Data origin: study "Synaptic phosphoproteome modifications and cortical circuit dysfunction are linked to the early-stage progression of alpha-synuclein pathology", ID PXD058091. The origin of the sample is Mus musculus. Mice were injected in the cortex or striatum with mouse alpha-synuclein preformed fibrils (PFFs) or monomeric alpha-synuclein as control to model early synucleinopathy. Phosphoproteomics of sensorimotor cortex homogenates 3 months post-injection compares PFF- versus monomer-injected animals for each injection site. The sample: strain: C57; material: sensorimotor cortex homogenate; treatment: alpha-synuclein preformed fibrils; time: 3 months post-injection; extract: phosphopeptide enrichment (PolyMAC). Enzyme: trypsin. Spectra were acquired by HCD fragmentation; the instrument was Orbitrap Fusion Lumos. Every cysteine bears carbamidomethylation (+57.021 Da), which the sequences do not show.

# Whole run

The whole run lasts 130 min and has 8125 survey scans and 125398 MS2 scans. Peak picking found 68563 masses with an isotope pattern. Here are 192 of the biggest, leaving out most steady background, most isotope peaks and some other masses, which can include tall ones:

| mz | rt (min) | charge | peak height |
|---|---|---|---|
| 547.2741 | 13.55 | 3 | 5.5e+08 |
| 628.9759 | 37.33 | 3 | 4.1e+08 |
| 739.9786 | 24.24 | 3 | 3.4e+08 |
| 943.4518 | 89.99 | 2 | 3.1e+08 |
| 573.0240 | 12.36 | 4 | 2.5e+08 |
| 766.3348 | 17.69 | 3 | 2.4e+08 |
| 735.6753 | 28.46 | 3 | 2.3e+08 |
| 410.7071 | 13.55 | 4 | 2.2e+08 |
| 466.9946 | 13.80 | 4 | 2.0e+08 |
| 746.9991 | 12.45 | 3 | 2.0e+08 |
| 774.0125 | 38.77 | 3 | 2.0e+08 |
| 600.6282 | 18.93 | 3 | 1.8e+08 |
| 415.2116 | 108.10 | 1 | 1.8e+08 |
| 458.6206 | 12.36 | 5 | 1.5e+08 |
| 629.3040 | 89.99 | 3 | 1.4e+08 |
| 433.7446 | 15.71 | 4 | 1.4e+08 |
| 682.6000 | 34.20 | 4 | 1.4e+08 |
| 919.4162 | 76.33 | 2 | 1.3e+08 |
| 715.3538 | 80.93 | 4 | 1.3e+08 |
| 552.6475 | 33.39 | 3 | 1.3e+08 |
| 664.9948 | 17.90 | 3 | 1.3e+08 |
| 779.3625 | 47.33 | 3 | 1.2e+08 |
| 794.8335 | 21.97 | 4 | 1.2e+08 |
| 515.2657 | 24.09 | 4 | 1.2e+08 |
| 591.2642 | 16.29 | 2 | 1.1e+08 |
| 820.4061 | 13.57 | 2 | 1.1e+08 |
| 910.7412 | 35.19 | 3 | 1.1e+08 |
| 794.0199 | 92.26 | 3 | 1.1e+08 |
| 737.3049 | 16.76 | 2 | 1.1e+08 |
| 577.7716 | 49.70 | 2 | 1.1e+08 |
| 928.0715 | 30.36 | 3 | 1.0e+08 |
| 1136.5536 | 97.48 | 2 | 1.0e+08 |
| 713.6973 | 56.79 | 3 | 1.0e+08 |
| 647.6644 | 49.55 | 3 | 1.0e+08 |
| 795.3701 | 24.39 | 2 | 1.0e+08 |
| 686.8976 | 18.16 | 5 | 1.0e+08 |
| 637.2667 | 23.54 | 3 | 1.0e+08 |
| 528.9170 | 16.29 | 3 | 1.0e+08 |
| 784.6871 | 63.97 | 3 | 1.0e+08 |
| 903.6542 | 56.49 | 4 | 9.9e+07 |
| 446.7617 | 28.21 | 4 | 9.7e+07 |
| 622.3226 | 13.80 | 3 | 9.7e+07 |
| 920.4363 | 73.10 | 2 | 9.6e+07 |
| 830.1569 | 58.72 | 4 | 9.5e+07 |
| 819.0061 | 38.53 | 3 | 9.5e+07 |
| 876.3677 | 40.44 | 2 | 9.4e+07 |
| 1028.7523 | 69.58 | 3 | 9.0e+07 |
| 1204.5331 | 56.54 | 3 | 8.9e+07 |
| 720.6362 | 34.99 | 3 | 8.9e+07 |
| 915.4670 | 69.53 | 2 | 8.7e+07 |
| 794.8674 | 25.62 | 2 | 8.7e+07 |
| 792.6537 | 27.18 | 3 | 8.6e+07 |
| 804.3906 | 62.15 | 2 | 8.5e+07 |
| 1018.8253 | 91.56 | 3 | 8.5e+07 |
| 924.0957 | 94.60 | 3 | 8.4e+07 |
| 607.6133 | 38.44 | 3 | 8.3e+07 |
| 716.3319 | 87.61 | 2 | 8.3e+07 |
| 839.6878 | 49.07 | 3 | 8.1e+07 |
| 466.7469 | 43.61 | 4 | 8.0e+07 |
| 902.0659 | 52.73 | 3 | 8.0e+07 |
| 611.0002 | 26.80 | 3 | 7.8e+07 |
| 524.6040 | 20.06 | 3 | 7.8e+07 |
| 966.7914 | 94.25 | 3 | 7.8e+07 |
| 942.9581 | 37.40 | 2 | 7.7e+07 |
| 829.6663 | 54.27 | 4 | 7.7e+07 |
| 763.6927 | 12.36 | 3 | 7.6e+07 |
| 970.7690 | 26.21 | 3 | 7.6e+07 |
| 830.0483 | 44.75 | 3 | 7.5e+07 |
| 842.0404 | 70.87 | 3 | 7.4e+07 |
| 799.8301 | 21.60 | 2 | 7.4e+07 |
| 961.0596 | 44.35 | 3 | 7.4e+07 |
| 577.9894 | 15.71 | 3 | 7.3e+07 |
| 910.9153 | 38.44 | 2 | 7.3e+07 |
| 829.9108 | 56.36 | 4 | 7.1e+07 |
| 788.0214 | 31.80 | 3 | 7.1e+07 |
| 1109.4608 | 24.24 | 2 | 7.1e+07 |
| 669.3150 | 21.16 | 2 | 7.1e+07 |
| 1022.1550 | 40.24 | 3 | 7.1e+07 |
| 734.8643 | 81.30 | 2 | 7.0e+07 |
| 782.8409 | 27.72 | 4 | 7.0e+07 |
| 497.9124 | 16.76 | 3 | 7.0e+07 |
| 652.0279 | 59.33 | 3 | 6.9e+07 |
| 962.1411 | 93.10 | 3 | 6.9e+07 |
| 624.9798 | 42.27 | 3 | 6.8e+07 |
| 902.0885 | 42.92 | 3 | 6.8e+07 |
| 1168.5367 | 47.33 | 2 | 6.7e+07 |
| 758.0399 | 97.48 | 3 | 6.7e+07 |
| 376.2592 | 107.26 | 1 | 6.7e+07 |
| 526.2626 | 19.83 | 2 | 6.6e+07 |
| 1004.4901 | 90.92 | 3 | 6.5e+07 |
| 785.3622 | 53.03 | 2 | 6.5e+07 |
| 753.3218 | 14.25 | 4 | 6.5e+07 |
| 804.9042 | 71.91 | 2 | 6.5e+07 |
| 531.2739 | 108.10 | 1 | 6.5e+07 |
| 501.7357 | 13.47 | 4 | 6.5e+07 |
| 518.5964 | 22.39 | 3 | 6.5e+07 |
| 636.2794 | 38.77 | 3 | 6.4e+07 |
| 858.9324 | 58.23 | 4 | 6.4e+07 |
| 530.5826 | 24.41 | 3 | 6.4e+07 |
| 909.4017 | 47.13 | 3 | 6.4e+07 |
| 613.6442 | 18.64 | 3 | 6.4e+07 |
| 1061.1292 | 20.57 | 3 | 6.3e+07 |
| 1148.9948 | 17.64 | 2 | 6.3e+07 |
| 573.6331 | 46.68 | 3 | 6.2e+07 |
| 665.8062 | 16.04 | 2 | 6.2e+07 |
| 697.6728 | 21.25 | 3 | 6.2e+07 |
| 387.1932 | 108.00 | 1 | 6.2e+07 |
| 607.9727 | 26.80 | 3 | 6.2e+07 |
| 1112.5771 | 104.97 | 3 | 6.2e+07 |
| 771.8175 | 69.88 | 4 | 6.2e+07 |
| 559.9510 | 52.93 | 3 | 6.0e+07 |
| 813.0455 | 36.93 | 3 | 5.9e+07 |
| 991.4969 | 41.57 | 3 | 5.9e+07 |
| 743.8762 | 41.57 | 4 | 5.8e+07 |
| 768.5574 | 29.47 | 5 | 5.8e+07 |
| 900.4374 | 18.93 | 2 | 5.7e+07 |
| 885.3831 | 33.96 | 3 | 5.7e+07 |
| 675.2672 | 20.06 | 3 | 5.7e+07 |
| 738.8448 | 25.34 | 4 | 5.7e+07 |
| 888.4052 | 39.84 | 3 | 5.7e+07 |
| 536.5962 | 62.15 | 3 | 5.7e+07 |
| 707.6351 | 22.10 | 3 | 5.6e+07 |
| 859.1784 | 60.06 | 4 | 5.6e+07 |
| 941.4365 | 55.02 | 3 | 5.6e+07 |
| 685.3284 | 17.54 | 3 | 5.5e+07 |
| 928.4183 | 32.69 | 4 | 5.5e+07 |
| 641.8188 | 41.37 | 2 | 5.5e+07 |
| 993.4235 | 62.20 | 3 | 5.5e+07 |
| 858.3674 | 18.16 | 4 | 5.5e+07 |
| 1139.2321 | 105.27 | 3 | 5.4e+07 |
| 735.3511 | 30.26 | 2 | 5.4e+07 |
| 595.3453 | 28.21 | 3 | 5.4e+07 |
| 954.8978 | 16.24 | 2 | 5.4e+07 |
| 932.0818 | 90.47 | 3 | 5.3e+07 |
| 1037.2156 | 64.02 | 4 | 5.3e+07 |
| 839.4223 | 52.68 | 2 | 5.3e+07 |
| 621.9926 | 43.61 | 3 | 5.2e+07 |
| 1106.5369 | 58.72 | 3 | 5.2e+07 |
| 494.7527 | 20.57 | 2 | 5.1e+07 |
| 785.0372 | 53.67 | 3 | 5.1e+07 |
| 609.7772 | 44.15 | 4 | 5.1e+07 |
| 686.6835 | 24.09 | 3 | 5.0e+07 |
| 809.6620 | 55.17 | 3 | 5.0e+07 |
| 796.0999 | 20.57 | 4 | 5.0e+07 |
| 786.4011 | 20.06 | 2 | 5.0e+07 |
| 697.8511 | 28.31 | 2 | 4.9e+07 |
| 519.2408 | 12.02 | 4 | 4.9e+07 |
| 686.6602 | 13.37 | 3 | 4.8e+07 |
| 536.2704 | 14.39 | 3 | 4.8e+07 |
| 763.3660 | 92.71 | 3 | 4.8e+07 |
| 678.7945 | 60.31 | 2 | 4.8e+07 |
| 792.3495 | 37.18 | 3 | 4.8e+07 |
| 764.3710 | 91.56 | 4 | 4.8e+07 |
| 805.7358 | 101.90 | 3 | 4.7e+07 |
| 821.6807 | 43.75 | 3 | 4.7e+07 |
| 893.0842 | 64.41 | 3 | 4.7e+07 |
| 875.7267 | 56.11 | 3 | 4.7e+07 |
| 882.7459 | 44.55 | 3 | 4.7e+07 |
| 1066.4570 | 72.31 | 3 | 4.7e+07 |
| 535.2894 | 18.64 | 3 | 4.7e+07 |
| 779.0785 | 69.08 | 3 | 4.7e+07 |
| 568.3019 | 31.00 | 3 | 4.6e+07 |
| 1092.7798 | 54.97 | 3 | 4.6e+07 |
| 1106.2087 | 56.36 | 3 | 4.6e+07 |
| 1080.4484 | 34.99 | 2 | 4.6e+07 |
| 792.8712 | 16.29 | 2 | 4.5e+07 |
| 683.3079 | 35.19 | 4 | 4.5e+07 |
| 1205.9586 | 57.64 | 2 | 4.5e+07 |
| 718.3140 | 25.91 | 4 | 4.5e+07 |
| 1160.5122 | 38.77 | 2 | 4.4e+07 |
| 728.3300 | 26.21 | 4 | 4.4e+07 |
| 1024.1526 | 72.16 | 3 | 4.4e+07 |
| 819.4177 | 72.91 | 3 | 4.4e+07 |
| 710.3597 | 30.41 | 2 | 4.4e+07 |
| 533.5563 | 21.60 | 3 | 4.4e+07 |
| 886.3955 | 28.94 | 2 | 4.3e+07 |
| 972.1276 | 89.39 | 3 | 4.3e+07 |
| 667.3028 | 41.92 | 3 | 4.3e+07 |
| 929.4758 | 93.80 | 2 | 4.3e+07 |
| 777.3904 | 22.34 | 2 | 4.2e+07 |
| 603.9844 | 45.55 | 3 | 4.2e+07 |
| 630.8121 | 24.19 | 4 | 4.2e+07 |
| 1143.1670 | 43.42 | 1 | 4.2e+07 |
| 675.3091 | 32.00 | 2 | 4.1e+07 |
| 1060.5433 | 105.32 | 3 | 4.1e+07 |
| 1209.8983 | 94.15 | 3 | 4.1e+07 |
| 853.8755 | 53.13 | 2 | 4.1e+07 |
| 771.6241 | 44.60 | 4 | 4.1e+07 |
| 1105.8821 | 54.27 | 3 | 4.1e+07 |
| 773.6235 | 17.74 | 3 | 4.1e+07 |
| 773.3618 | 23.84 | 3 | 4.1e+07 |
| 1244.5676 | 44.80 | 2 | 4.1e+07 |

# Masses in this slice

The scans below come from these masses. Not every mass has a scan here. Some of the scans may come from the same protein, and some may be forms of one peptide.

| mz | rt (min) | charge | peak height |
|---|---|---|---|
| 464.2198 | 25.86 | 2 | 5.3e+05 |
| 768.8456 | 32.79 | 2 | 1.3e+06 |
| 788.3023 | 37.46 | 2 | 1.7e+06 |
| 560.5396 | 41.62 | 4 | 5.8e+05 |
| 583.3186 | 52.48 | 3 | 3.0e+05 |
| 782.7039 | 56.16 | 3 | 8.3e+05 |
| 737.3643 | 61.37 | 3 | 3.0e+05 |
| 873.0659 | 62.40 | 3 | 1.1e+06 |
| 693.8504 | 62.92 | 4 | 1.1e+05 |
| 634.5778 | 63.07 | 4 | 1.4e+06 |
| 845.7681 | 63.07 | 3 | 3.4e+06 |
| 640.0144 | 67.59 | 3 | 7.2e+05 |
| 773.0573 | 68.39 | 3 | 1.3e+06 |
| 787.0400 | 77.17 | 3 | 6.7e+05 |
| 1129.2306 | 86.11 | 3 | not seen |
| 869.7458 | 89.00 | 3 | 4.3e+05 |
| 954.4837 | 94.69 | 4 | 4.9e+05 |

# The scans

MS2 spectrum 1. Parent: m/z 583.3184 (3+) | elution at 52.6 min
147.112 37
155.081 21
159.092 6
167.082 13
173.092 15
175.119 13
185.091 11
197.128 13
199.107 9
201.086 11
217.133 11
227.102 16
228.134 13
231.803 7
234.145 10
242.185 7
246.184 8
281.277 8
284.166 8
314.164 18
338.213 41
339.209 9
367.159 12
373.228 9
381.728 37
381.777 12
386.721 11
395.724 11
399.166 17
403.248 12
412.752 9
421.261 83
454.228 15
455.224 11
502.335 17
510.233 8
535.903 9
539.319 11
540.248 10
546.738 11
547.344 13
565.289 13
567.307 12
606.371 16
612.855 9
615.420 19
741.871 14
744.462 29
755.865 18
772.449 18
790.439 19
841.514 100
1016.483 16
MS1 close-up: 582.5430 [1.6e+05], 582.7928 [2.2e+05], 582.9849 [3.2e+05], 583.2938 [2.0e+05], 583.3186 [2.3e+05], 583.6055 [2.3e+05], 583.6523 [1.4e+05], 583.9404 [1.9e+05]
Fragment matches: {"147.112": "y1", "502.335": "y4", "615.420": "y5", "744.462": "y6", "841.514": "y7", "421.261": "y7^2", "201.086": "b2", "173.092": "a2", "454.228": "internal PELN"}
Proposed peptides:
1) EALKISPS(ph)PELNLKK isolated at M+1: 45%
2) EALKIS(ph)PSPELNLKK isolated at M+1: 40%
The site of the modification is ambiguous.
Source protein: Zinc finger protein 638 (Znf638, Q61464)

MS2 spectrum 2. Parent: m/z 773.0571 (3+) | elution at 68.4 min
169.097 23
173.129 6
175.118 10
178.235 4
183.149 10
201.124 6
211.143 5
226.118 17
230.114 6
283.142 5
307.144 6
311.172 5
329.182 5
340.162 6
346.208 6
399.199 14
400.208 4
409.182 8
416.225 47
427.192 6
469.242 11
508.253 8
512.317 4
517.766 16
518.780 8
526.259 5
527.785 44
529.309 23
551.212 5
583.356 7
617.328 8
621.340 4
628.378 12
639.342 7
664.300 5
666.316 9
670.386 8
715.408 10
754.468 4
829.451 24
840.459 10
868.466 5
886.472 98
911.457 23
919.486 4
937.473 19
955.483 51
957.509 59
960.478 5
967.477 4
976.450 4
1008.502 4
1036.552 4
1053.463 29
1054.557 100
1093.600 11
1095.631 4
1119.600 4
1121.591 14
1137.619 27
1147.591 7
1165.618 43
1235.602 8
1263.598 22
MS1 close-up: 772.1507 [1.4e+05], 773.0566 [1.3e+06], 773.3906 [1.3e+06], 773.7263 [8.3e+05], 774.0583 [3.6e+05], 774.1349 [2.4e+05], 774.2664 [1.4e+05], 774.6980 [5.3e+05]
Fragment matches: {"175.118": "y1", "416.225": "y4", "529.309": "y5", "628.378": "y6", "715.408": "y7", "829.451": "y9", "886.472": "y10", "957.509": "y11", "1054.557": "y12", "527.785": "y12^2", "512.317": "b4", "583.356": "b5", "670.386": "b6", "1053.463": "b9", "1263.598": "b11", "399.199": "y4-NH3", "868.466": "y10-H2O", "1036.552": "y12-H2O", "518.780": "y12-H2O^2", "840.459": "b8-H3PO4", "955.483": "b9-H3PO4", "1165.618": "b11-H3PO4", "1235.602": "a11", "169.097": "internal PA", "183.149": "internal PL-CO", "211.143": "internal PL", "226.118": "internal PAG", "283.142": "internal PAGG", "340.162": "internal PAGGG", "427.192": "internal PAGGGS"}
Proposed peptides:
1) LRLEASTS(ph)DPLPAGGGSVLPGSR: 45%
2) LRLEAST(ph)SDPLPAGGGSVLPGSR: 45%
3) LRLEAS(ph)TSDPLPAGGGSVLPGSR: 10%
The site of the modification is ambiguous.
Source protein: PH and SEC7 domain-containing protein 1 (Psd, Q5DTT2)

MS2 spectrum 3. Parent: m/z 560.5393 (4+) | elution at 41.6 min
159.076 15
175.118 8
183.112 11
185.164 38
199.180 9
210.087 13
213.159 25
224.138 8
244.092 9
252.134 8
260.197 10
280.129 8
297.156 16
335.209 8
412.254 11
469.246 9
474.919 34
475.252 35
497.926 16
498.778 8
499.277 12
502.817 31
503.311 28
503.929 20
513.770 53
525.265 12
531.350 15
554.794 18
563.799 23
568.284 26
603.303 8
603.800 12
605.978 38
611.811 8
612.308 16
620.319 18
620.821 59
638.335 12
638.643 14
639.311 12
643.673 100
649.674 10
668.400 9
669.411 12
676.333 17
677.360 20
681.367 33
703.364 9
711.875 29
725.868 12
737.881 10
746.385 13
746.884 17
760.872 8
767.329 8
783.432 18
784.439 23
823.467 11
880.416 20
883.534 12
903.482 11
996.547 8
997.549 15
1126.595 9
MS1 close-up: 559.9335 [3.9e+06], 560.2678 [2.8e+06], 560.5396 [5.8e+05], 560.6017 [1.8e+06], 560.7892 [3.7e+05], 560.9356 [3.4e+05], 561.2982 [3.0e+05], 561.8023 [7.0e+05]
Fragment matches: {"175.118": "y1", "676.333": "y16^3", "213.159": "b2", "883.534": "b7", "997.549": "b8", "499.277": "b8^2", "1126.595": "b9", "563.799": "b9^2", "554.794": "b9-H2O^2", "185.164": "a2"}
Proposed peptides:
1) IVRCIIQNEVWMPPPACR: 90%
Source protein: RELT-like 2 (Rell2, E9Q872)

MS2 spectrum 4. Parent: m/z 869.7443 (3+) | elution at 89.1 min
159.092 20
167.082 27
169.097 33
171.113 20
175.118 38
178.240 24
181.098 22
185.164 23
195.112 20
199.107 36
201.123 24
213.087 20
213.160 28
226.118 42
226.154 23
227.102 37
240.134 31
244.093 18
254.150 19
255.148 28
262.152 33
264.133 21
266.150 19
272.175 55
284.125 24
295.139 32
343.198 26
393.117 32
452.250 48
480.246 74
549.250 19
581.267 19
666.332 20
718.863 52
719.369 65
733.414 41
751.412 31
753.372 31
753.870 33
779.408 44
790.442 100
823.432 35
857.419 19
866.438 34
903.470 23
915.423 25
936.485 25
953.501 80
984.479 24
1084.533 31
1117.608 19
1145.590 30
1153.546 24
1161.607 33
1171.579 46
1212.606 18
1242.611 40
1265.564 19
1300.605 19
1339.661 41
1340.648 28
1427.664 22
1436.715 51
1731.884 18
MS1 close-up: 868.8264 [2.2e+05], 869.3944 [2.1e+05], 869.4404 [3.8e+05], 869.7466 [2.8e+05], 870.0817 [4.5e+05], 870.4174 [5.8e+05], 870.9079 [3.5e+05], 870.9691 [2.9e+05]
Fragment matches: {"175.118": "y1", "733.414": "y7", "790.442": "y8", "953.501": "y9", "1084.533": "y10", "1171.579": "y11", "1242.611": "y12", "1339.661": "y13", "1436.715": "y14", "718.863": "y14^2", "779.408": "b7", "936.485": "y9-NH3", "753.372": "y15-H3PO4^2", "272.175": "a2", "751.412": "a7", "254.150": "internal GPV", "266.150": "internal PPA", "284.125": "internal PEG", "393.117": "internal PQS(ph)", "480.246": "internal PEGPV", "159.092": "immonium W", "719.369": "y14^2 M+1", "753.870": "y15-H3PO4^2 M+1"}
Proposed peptides:
1) WLPEGPVPQS(ph)PPASMYGSTGSLIR: 90%
Source protein: PH and SEC7 domain-containing protein 1 (Psd, Q5DTT2)

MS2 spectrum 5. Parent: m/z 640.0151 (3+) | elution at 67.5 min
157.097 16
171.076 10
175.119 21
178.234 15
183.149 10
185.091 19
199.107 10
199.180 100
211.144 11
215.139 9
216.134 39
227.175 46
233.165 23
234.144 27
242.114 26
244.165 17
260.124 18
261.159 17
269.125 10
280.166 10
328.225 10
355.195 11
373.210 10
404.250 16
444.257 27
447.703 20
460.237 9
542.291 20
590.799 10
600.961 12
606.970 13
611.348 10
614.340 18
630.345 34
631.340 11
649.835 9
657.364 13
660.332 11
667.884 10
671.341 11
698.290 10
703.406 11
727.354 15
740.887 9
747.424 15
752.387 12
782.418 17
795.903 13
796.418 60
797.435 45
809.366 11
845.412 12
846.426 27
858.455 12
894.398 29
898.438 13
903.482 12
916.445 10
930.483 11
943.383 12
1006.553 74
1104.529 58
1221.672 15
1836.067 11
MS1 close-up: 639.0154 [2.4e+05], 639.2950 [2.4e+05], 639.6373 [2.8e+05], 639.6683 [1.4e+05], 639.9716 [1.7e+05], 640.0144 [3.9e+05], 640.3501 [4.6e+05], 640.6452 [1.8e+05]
Fragment matches: {"234.144": "y2", "404.250": "y4", "630.345": "y6", "894.398": "y8", "447.703": "y8^2", "1104.529": "y10", "660.332": "y12^2", "752.387": "y14^2", "795.903": "y15^2", "846.426": "y16^2", "227.175": "b2", "328.225": "b3", "216.134": "y2-H2O", "796.418": "y8-H3PO4", "1006.553": "y10-H3PO4", "1221.672": "y12-H3PO4", "611.348": "y12-H3PO4^2", "667.884": "y13-H3PO4^2", "703.406": "y14-H3PO4^2", "797.435": "y16-H3PO4^2", "199.180": "a2", "183.149": "internal PL-CO", "211.144": "internal PL", "215.139": "internal LT", "242.114": "internal TSA-H2O", "260.124": "internal TSA", "373.210": "internal LTSA"}
Proposed peptides:
1) LLTSALSKPLPS(ph)PEGISK: 99%
Source protein: Family with sequence similarity 217, member B (Fam217b, A2AJW5)

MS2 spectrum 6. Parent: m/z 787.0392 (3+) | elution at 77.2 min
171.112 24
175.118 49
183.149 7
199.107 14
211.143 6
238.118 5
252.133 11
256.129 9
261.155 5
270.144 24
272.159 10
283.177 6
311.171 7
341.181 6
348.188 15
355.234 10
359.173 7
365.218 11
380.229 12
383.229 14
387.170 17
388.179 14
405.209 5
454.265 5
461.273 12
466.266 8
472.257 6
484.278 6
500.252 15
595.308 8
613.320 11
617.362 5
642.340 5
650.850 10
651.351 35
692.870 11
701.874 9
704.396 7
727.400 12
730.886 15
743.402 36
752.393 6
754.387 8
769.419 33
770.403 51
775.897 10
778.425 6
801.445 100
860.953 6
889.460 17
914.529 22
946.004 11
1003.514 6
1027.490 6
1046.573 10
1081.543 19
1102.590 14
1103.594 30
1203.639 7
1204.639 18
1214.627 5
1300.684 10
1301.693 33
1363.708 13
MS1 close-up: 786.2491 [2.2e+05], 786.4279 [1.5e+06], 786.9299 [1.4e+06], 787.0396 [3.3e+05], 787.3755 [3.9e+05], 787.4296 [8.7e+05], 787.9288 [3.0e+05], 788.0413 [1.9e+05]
Fragment matches: {"175.118": "y1", "775.897": "y15^2", "860.953": "y17^2", "889.460": "y18^2", "946.004": "y19^2", "1003.514": "y20^2", "754.387": "precursor-H3PO4^3"}
Proposed peptides:
1) S(ph)WDLGGISAPRPTPALGPGCNR: 90%
Source protein: PH and SEC7 domain-containing protein 1 (Psd, Q5DTT2)
Probable second peptide in the scan: GLTPTGMLPSGVLSGGK/2 at m/z 786.43, with b2 171.112, y3 261.155, b3 272.159, y4 348.188, y5 461.273, y7 617.362, y8 704.396, y9 801.445, y10 914.529, y12 1102.590, y13 1203.639

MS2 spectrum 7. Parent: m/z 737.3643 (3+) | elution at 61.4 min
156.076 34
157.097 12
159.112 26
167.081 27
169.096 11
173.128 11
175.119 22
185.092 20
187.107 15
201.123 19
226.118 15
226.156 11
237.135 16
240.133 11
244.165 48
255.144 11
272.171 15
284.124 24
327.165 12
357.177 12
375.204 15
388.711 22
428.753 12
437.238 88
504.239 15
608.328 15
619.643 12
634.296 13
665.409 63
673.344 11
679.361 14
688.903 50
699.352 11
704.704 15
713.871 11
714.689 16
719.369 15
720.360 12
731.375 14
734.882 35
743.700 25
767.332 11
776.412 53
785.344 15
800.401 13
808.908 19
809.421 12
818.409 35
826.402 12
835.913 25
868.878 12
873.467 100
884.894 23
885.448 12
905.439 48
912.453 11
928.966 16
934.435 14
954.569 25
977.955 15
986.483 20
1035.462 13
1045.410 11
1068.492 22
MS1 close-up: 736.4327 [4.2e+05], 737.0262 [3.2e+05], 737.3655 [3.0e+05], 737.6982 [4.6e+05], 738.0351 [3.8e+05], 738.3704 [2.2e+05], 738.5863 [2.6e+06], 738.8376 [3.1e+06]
Fragment matches: -
Proposed peptides: unidentified

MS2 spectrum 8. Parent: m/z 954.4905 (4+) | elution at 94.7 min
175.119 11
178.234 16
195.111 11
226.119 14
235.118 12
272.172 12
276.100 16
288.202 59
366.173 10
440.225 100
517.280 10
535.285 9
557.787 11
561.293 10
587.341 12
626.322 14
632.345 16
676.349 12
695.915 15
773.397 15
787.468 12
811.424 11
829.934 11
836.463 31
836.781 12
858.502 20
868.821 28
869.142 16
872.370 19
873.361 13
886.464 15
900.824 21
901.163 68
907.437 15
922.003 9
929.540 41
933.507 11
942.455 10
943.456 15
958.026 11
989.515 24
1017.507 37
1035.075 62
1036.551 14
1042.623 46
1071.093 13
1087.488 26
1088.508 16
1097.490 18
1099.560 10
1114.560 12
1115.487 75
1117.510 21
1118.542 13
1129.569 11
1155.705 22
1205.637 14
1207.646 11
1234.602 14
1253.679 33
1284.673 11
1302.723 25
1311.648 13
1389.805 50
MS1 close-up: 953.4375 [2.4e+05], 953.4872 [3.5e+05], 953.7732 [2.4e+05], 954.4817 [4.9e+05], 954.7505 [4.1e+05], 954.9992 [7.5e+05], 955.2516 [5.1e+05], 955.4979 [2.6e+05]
Fragment matches: {"175.119": "y1", "288.202": "y2", "587.341": "y5", "787.468": "y7", "858.502": "y8", "929.540": "y9", "1042.623": "y10", "1155.705": "y11", "1389.805": "y13", "958.026": "y20^2", "1035.075": "y22^2", "1253.679": "y27^2", "900.824": "y29^3", "1115.487": "b11", "1114.560": "b36^3", "440.225": "b4-H3PO4", "872.370": "b8-H2O", "873.361": "b8-NH3", "1017.507": "b11-H3PO4", "1097.490": "b11-H2O", "557.787": "b12-H3PO4^2", "1087.488": "a11", "195.111": "internal PP", "226.119": "internal PGA", "235.118": "internal PH", "366.173": "internal PGPGG", "535.285": "internal PPPATA"}
Proposed peptides:
1) REAT(ph)PPGTPGAPPPPATAPGPGGATAAPHLLAASILADLR: 80%
2) REATPPGT(ph)PGAPPPPATAPGPGGATAAPHLLAASILADLR: 5%
The site of the modification is ambiguous.
Source protein: Krueppel-like factor 16 (Klf16, P58334)

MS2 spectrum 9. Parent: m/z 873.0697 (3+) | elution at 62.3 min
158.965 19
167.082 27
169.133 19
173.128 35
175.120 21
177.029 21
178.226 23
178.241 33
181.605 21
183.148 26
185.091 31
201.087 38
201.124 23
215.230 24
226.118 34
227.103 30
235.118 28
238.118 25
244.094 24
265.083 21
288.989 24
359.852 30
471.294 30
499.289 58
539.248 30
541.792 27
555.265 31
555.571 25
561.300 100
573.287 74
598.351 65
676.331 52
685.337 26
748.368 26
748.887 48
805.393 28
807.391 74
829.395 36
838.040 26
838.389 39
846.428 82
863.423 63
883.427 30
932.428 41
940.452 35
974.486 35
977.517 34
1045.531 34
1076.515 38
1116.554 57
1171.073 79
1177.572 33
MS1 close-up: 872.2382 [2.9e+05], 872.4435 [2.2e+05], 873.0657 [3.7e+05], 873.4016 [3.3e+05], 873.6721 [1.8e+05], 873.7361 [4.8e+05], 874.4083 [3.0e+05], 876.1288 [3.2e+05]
Fragment matches: -
Proposed peptides: unknown

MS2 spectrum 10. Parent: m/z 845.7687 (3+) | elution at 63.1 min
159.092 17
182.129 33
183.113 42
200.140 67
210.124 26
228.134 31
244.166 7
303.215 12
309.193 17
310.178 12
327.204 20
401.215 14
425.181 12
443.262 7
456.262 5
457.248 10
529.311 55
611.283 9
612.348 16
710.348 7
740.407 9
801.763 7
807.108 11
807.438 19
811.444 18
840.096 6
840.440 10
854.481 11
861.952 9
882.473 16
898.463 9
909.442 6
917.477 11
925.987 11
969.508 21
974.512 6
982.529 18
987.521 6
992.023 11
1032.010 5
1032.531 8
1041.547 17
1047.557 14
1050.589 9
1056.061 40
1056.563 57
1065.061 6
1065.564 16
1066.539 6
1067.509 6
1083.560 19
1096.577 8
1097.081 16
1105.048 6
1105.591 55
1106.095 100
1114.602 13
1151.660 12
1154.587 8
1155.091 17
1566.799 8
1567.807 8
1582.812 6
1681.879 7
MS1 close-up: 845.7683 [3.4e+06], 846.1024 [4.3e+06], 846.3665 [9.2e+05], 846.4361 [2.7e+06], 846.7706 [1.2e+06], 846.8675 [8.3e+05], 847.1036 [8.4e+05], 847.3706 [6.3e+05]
Fragment matches: {"303.215": "y2", "529.311": "y4", "1105.048": "y18^2", "1154.587": "y19^2", "228.134": "b2", "327.204": "b3", "612.348": "y5-H3PO4", "740.407": "y6-H3PO4", "811.444": "y7-H3PO4", "969.508": "y9-H3PO4", "1083.560": "y10-H3PO4", "1566.799": "y14-H3PO4", "861.952": "y15-H3PO4^2", "925.987": "y16-H3PO4^2", "982.529": "y17-H3PO4^2", "1056.061": "y18-H3PO4^2", "1105.591": "y19-H3PO4^2", "210.124": "b2-H2O", "309.193": "b3-H2O", "310.178": "b3-NH3", "456.262": "b4-H2O", "457.248": "b4-NH3", "1151.660": "b10-NH3", "200.140": "a2", "840.096": "precursor-NH3^3", "159.092": "immonium W", "1056.563": "y18-H3PO4^2 M+1", "1106.095": "y19-H3PO4^2 M+1", "1155.091": "y19^2 M+1", "1567.807": "y14-H3PO4 M+1"}
Proposed peptides:
1) QVVFLQRPVTWNSAAQT(ph)PERK: 99%
Source protein: Raftlin-2 (Rftn2, Q8CHX7)

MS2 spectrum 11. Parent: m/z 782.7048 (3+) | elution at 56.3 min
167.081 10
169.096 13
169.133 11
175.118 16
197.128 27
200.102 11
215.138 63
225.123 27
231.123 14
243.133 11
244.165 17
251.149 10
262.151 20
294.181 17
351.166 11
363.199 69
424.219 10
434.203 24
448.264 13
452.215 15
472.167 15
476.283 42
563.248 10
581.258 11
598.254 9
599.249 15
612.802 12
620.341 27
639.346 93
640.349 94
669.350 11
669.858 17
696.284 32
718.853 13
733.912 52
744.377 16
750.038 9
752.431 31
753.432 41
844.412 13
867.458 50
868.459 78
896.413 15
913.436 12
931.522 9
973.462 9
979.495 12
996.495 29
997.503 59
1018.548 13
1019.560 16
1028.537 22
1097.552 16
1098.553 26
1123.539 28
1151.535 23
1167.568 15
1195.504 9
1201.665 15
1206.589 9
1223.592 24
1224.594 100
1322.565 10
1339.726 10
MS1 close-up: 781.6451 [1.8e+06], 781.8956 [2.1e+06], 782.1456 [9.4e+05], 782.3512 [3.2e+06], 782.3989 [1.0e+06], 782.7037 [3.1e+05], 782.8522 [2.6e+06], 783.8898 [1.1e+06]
Fragment matches: {"294.181": "y2", "262.151": "y4^2", "620.341": "y5", "931.522": "y8", "896.413": "b8", "1151.535": "b11", "1123.539": "a11"}
Proposed peptides:
1) EASRPPEEPSAPS(ph)PTLPTQFK: 50%
2) EASRPPEEPS(ph)APSPTLPTQFK: 25%
The site of the modification is ambiguous.
Source protein: Negative elongation factor A (Nelfa, Q8BG30), if the peptide is right

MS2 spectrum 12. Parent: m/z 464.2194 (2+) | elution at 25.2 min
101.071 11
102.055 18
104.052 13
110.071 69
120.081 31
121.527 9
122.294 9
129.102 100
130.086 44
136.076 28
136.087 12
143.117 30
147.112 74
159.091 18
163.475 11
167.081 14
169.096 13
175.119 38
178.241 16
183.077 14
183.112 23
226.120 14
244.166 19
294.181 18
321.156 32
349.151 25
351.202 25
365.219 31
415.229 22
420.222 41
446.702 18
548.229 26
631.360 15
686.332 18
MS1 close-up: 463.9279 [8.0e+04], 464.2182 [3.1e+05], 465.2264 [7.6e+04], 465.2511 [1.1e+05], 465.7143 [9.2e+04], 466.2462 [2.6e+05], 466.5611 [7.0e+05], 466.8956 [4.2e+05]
Fragment matches: -
Proposed peptides: unknown

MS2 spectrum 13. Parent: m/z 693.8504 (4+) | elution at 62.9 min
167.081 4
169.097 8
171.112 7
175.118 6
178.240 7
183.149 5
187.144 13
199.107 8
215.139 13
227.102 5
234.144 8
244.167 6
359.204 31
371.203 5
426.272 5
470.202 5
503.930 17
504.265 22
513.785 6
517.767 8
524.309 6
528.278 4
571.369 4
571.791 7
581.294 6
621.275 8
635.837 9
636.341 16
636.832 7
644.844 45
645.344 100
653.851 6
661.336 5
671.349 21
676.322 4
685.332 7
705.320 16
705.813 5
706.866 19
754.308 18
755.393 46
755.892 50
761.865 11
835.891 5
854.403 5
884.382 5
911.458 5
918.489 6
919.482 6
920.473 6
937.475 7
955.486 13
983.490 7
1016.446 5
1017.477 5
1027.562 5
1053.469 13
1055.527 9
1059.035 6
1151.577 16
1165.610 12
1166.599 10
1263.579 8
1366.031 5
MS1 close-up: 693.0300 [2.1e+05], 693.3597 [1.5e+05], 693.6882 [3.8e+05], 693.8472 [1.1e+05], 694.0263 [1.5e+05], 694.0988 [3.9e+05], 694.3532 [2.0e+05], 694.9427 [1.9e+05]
Fragment matches: {"175.118": "y1", "359.204": "y3", "671.349": "y14^2", "706.866": "y15^2", "755.393": "y16^2", "503.930": "y16^3", "1053.469": "b9", "854.403": "y8-NH3", "955.486": "b9-H3PO4", "1165.610": "b11-H3PO4", "504.265": "y16^3 M+1", "755.892": "y16^2 M+1"}
Proposed peptides:
1) LRLEAS(ph)TSDPLPAGGGSVLPGSRDPSR: 25%
2) LRLEASTS(ph)DPLPAGGGSVLPGSRDPSR: 20%
3) LRLEAST(ph)SDPLPAGGGSVLPGSRDPSR: 15%
The site of the modification is ambiguous.
Source protein: PH and SEC7 domain-containing protein 1 (Psd, Q5DTT2), if the peptide is right

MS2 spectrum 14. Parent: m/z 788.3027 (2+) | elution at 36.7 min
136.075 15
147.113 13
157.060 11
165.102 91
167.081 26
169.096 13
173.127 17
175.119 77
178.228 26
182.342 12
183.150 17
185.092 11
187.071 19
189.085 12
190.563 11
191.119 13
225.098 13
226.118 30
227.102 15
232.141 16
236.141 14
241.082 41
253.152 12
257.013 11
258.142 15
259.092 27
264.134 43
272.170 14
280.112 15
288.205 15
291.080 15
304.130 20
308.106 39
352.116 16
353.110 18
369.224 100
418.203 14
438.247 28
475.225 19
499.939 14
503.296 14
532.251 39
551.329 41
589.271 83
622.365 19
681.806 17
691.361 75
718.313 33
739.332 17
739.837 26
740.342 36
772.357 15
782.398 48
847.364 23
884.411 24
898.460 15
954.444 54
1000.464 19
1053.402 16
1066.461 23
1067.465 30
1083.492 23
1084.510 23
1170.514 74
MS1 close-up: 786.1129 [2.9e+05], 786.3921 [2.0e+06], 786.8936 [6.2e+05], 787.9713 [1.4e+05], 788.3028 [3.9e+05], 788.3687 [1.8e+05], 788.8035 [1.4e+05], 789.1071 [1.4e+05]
Fragment matches: {"175.119": "y1", "272.170": "y2", "369.224": "y3", "308.106": "b2", "438.247": "y4-H3PO4", "551.329": "y5-H3PO4", "622.365": "y6-H3PO4", "782.398": "y7-H3PO4", "954.444": "y9-H3PO4", "1083.492": "y10-H3PO4", "1170.514": "y11-H3PO4", "280.112": "a2"}
Proposed peptides:
1) FCSEGDCAIS(ph)PPR: 98%
Source protein: PH and SEC7 domain-containing protein 1 (Psd, Q5DTT2)

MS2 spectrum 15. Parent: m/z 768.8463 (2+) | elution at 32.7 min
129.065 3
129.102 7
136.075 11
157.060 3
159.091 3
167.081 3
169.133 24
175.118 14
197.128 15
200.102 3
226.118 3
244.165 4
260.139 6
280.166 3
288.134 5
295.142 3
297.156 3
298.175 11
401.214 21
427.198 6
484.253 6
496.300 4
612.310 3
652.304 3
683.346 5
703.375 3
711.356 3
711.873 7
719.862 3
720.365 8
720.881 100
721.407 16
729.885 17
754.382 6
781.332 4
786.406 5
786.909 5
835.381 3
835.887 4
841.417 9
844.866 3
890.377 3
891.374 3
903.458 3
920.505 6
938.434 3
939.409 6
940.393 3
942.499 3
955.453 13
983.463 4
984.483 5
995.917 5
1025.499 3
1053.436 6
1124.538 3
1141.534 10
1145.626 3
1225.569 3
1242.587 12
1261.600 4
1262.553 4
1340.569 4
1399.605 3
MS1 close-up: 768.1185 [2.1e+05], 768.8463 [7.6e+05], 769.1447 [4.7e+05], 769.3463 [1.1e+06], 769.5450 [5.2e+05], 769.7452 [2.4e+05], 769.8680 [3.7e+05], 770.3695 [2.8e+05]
Fragment matches: {"175.118": "y1", "401.214": "y3", "781.332": "y6", "939.409": "y8", "1053.436": "y9", "1340.569": "y11", "197.128": "b2", "298.175": "b3", "484.253": "b4", "955.453": "b9", "612.310": "y5-H3PO4", "683.346": "y6-H3PO4", "754.382": "y7-H3PO4", "841.417": "y8-H3PO4", "1141.534": "y10-H3PO4", "1242.587": "y11-H3PO4", "280.166": "b3-H2O", "938.434": "b9-NH3", "169.133": "a2", "719.862": "precursor-H3PO4^2", "159.091": "immonium W"}
Proposed peptides:
1) PVTWNSAAQT(ph)PER: 99%
Source protein: Raftlin-2 (Rftn2, Q8CHX7)

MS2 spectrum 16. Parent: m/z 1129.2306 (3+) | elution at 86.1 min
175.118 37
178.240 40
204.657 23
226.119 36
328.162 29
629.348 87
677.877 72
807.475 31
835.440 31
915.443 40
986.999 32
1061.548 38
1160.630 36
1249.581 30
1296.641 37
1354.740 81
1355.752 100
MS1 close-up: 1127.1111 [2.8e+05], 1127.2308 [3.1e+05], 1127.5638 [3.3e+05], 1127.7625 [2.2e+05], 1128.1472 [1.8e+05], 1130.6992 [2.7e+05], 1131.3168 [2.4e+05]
Fragment matches: {"175.118": "y1", "807.475": "y7", "1160.630": "y11", "629.348": "y12^2", "1354.740": "y13", "677.877": "y13^2", "226.119": "internal QP", "1355.752": "y13 M+1"}
Proposed peptides:
1) APPS(ph)PHIAPSPWGPSSPTGQPPPGAQSSVVIFR isolated at M+2: 35%
2) APPSPHIAPS(ph)PWGPSSPTGQPPPGAQSSVVIFR isolated at M+2: 15%
3) APPSPHIAPSPWGPSS(ph)PTGQPPPGAQSSVVIFR isolated at M+2: 5%
The site of the modification is ambiguous.
Source protein: PH and SEC7 domain-containing protein 1 (Psd, Q5DTT2), if the peptide is right

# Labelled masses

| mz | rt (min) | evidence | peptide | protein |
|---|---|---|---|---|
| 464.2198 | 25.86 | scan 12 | unassigned | - |
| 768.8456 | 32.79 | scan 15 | PVTWNSAAQT(ph)PER | Rftn2 |
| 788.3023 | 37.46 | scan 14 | FCSEGDCAIS(ph)PPR | Psd |
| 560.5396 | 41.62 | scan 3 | IVRCIIQNEVWMPPPACR | Rell2 |
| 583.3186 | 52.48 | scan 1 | EALKISPS(ph)PELNLKK isolated at M+1 (site uncertain) | Znf638 |
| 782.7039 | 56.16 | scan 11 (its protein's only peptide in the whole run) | EASRPPEEPSAPS(ph)PTLPTQFK (only a guess) | Nelfa, if the peptide is right (rests on one peptide) |
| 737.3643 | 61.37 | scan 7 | unassigned | - |
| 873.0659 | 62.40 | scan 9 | unassigned | - |
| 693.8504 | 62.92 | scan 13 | LRLEAS(ph)TSDPLPAGGGSVLPGSRDPSR (only a guess) | Psd, if the peptide is right |
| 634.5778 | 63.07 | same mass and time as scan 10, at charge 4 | QVVFLQRPVTWNSAAQT(ph)PERK | Rftn2 |
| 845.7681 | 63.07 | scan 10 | QVVFLQRPVTWNSAAQT(ph)PERK | Rftn2 |
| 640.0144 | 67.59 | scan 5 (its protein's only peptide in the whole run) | LLTSALSKPLPS(ph)PEGISK | Fam217b (rests on one peptide) |
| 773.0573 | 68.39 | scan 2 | LRLEASTS(ph)DPLPAGGGSVLPGSR (site uncertain) | Psd |
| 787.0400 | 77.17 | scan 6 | S(ph)WDLGGISAPRPTPALGPGCNR | Psd |
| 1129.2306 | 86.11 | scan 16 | APPS(ph)PHIAPSPWGPSSPTGQPPPGAQSSVVIFR isolated at M+2 (only a guess) | Psd, if the peptide is right |
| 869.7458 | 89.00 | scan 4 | WLPEGPVPQS(ph)PPASMYGSTGSLIR | Psd |
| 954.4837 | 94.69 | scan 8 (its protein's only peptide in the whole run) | REAT(ph)PPGTPGAPPPPATAPGPGGATAAPHLLAASILADLR (site uncertain) | Klf16 (rests on one peptide) |

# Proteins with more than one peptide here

- Scans 2, 4, 6 and 14: 4 peptides of PH and SEC7 domain-containing protein 1 (Psd, Q5DTT2). These scans cover residues 8-20, 25-48, 126-147 and 149-171 of its 1024 residues. Scans 13 and 16 may belong here too.
- Scans 10 and 15: 2 peptides of Raftlin-2 (Rftn2, Q8CHX7). These scans cover residues 392-412 of its 500 residues.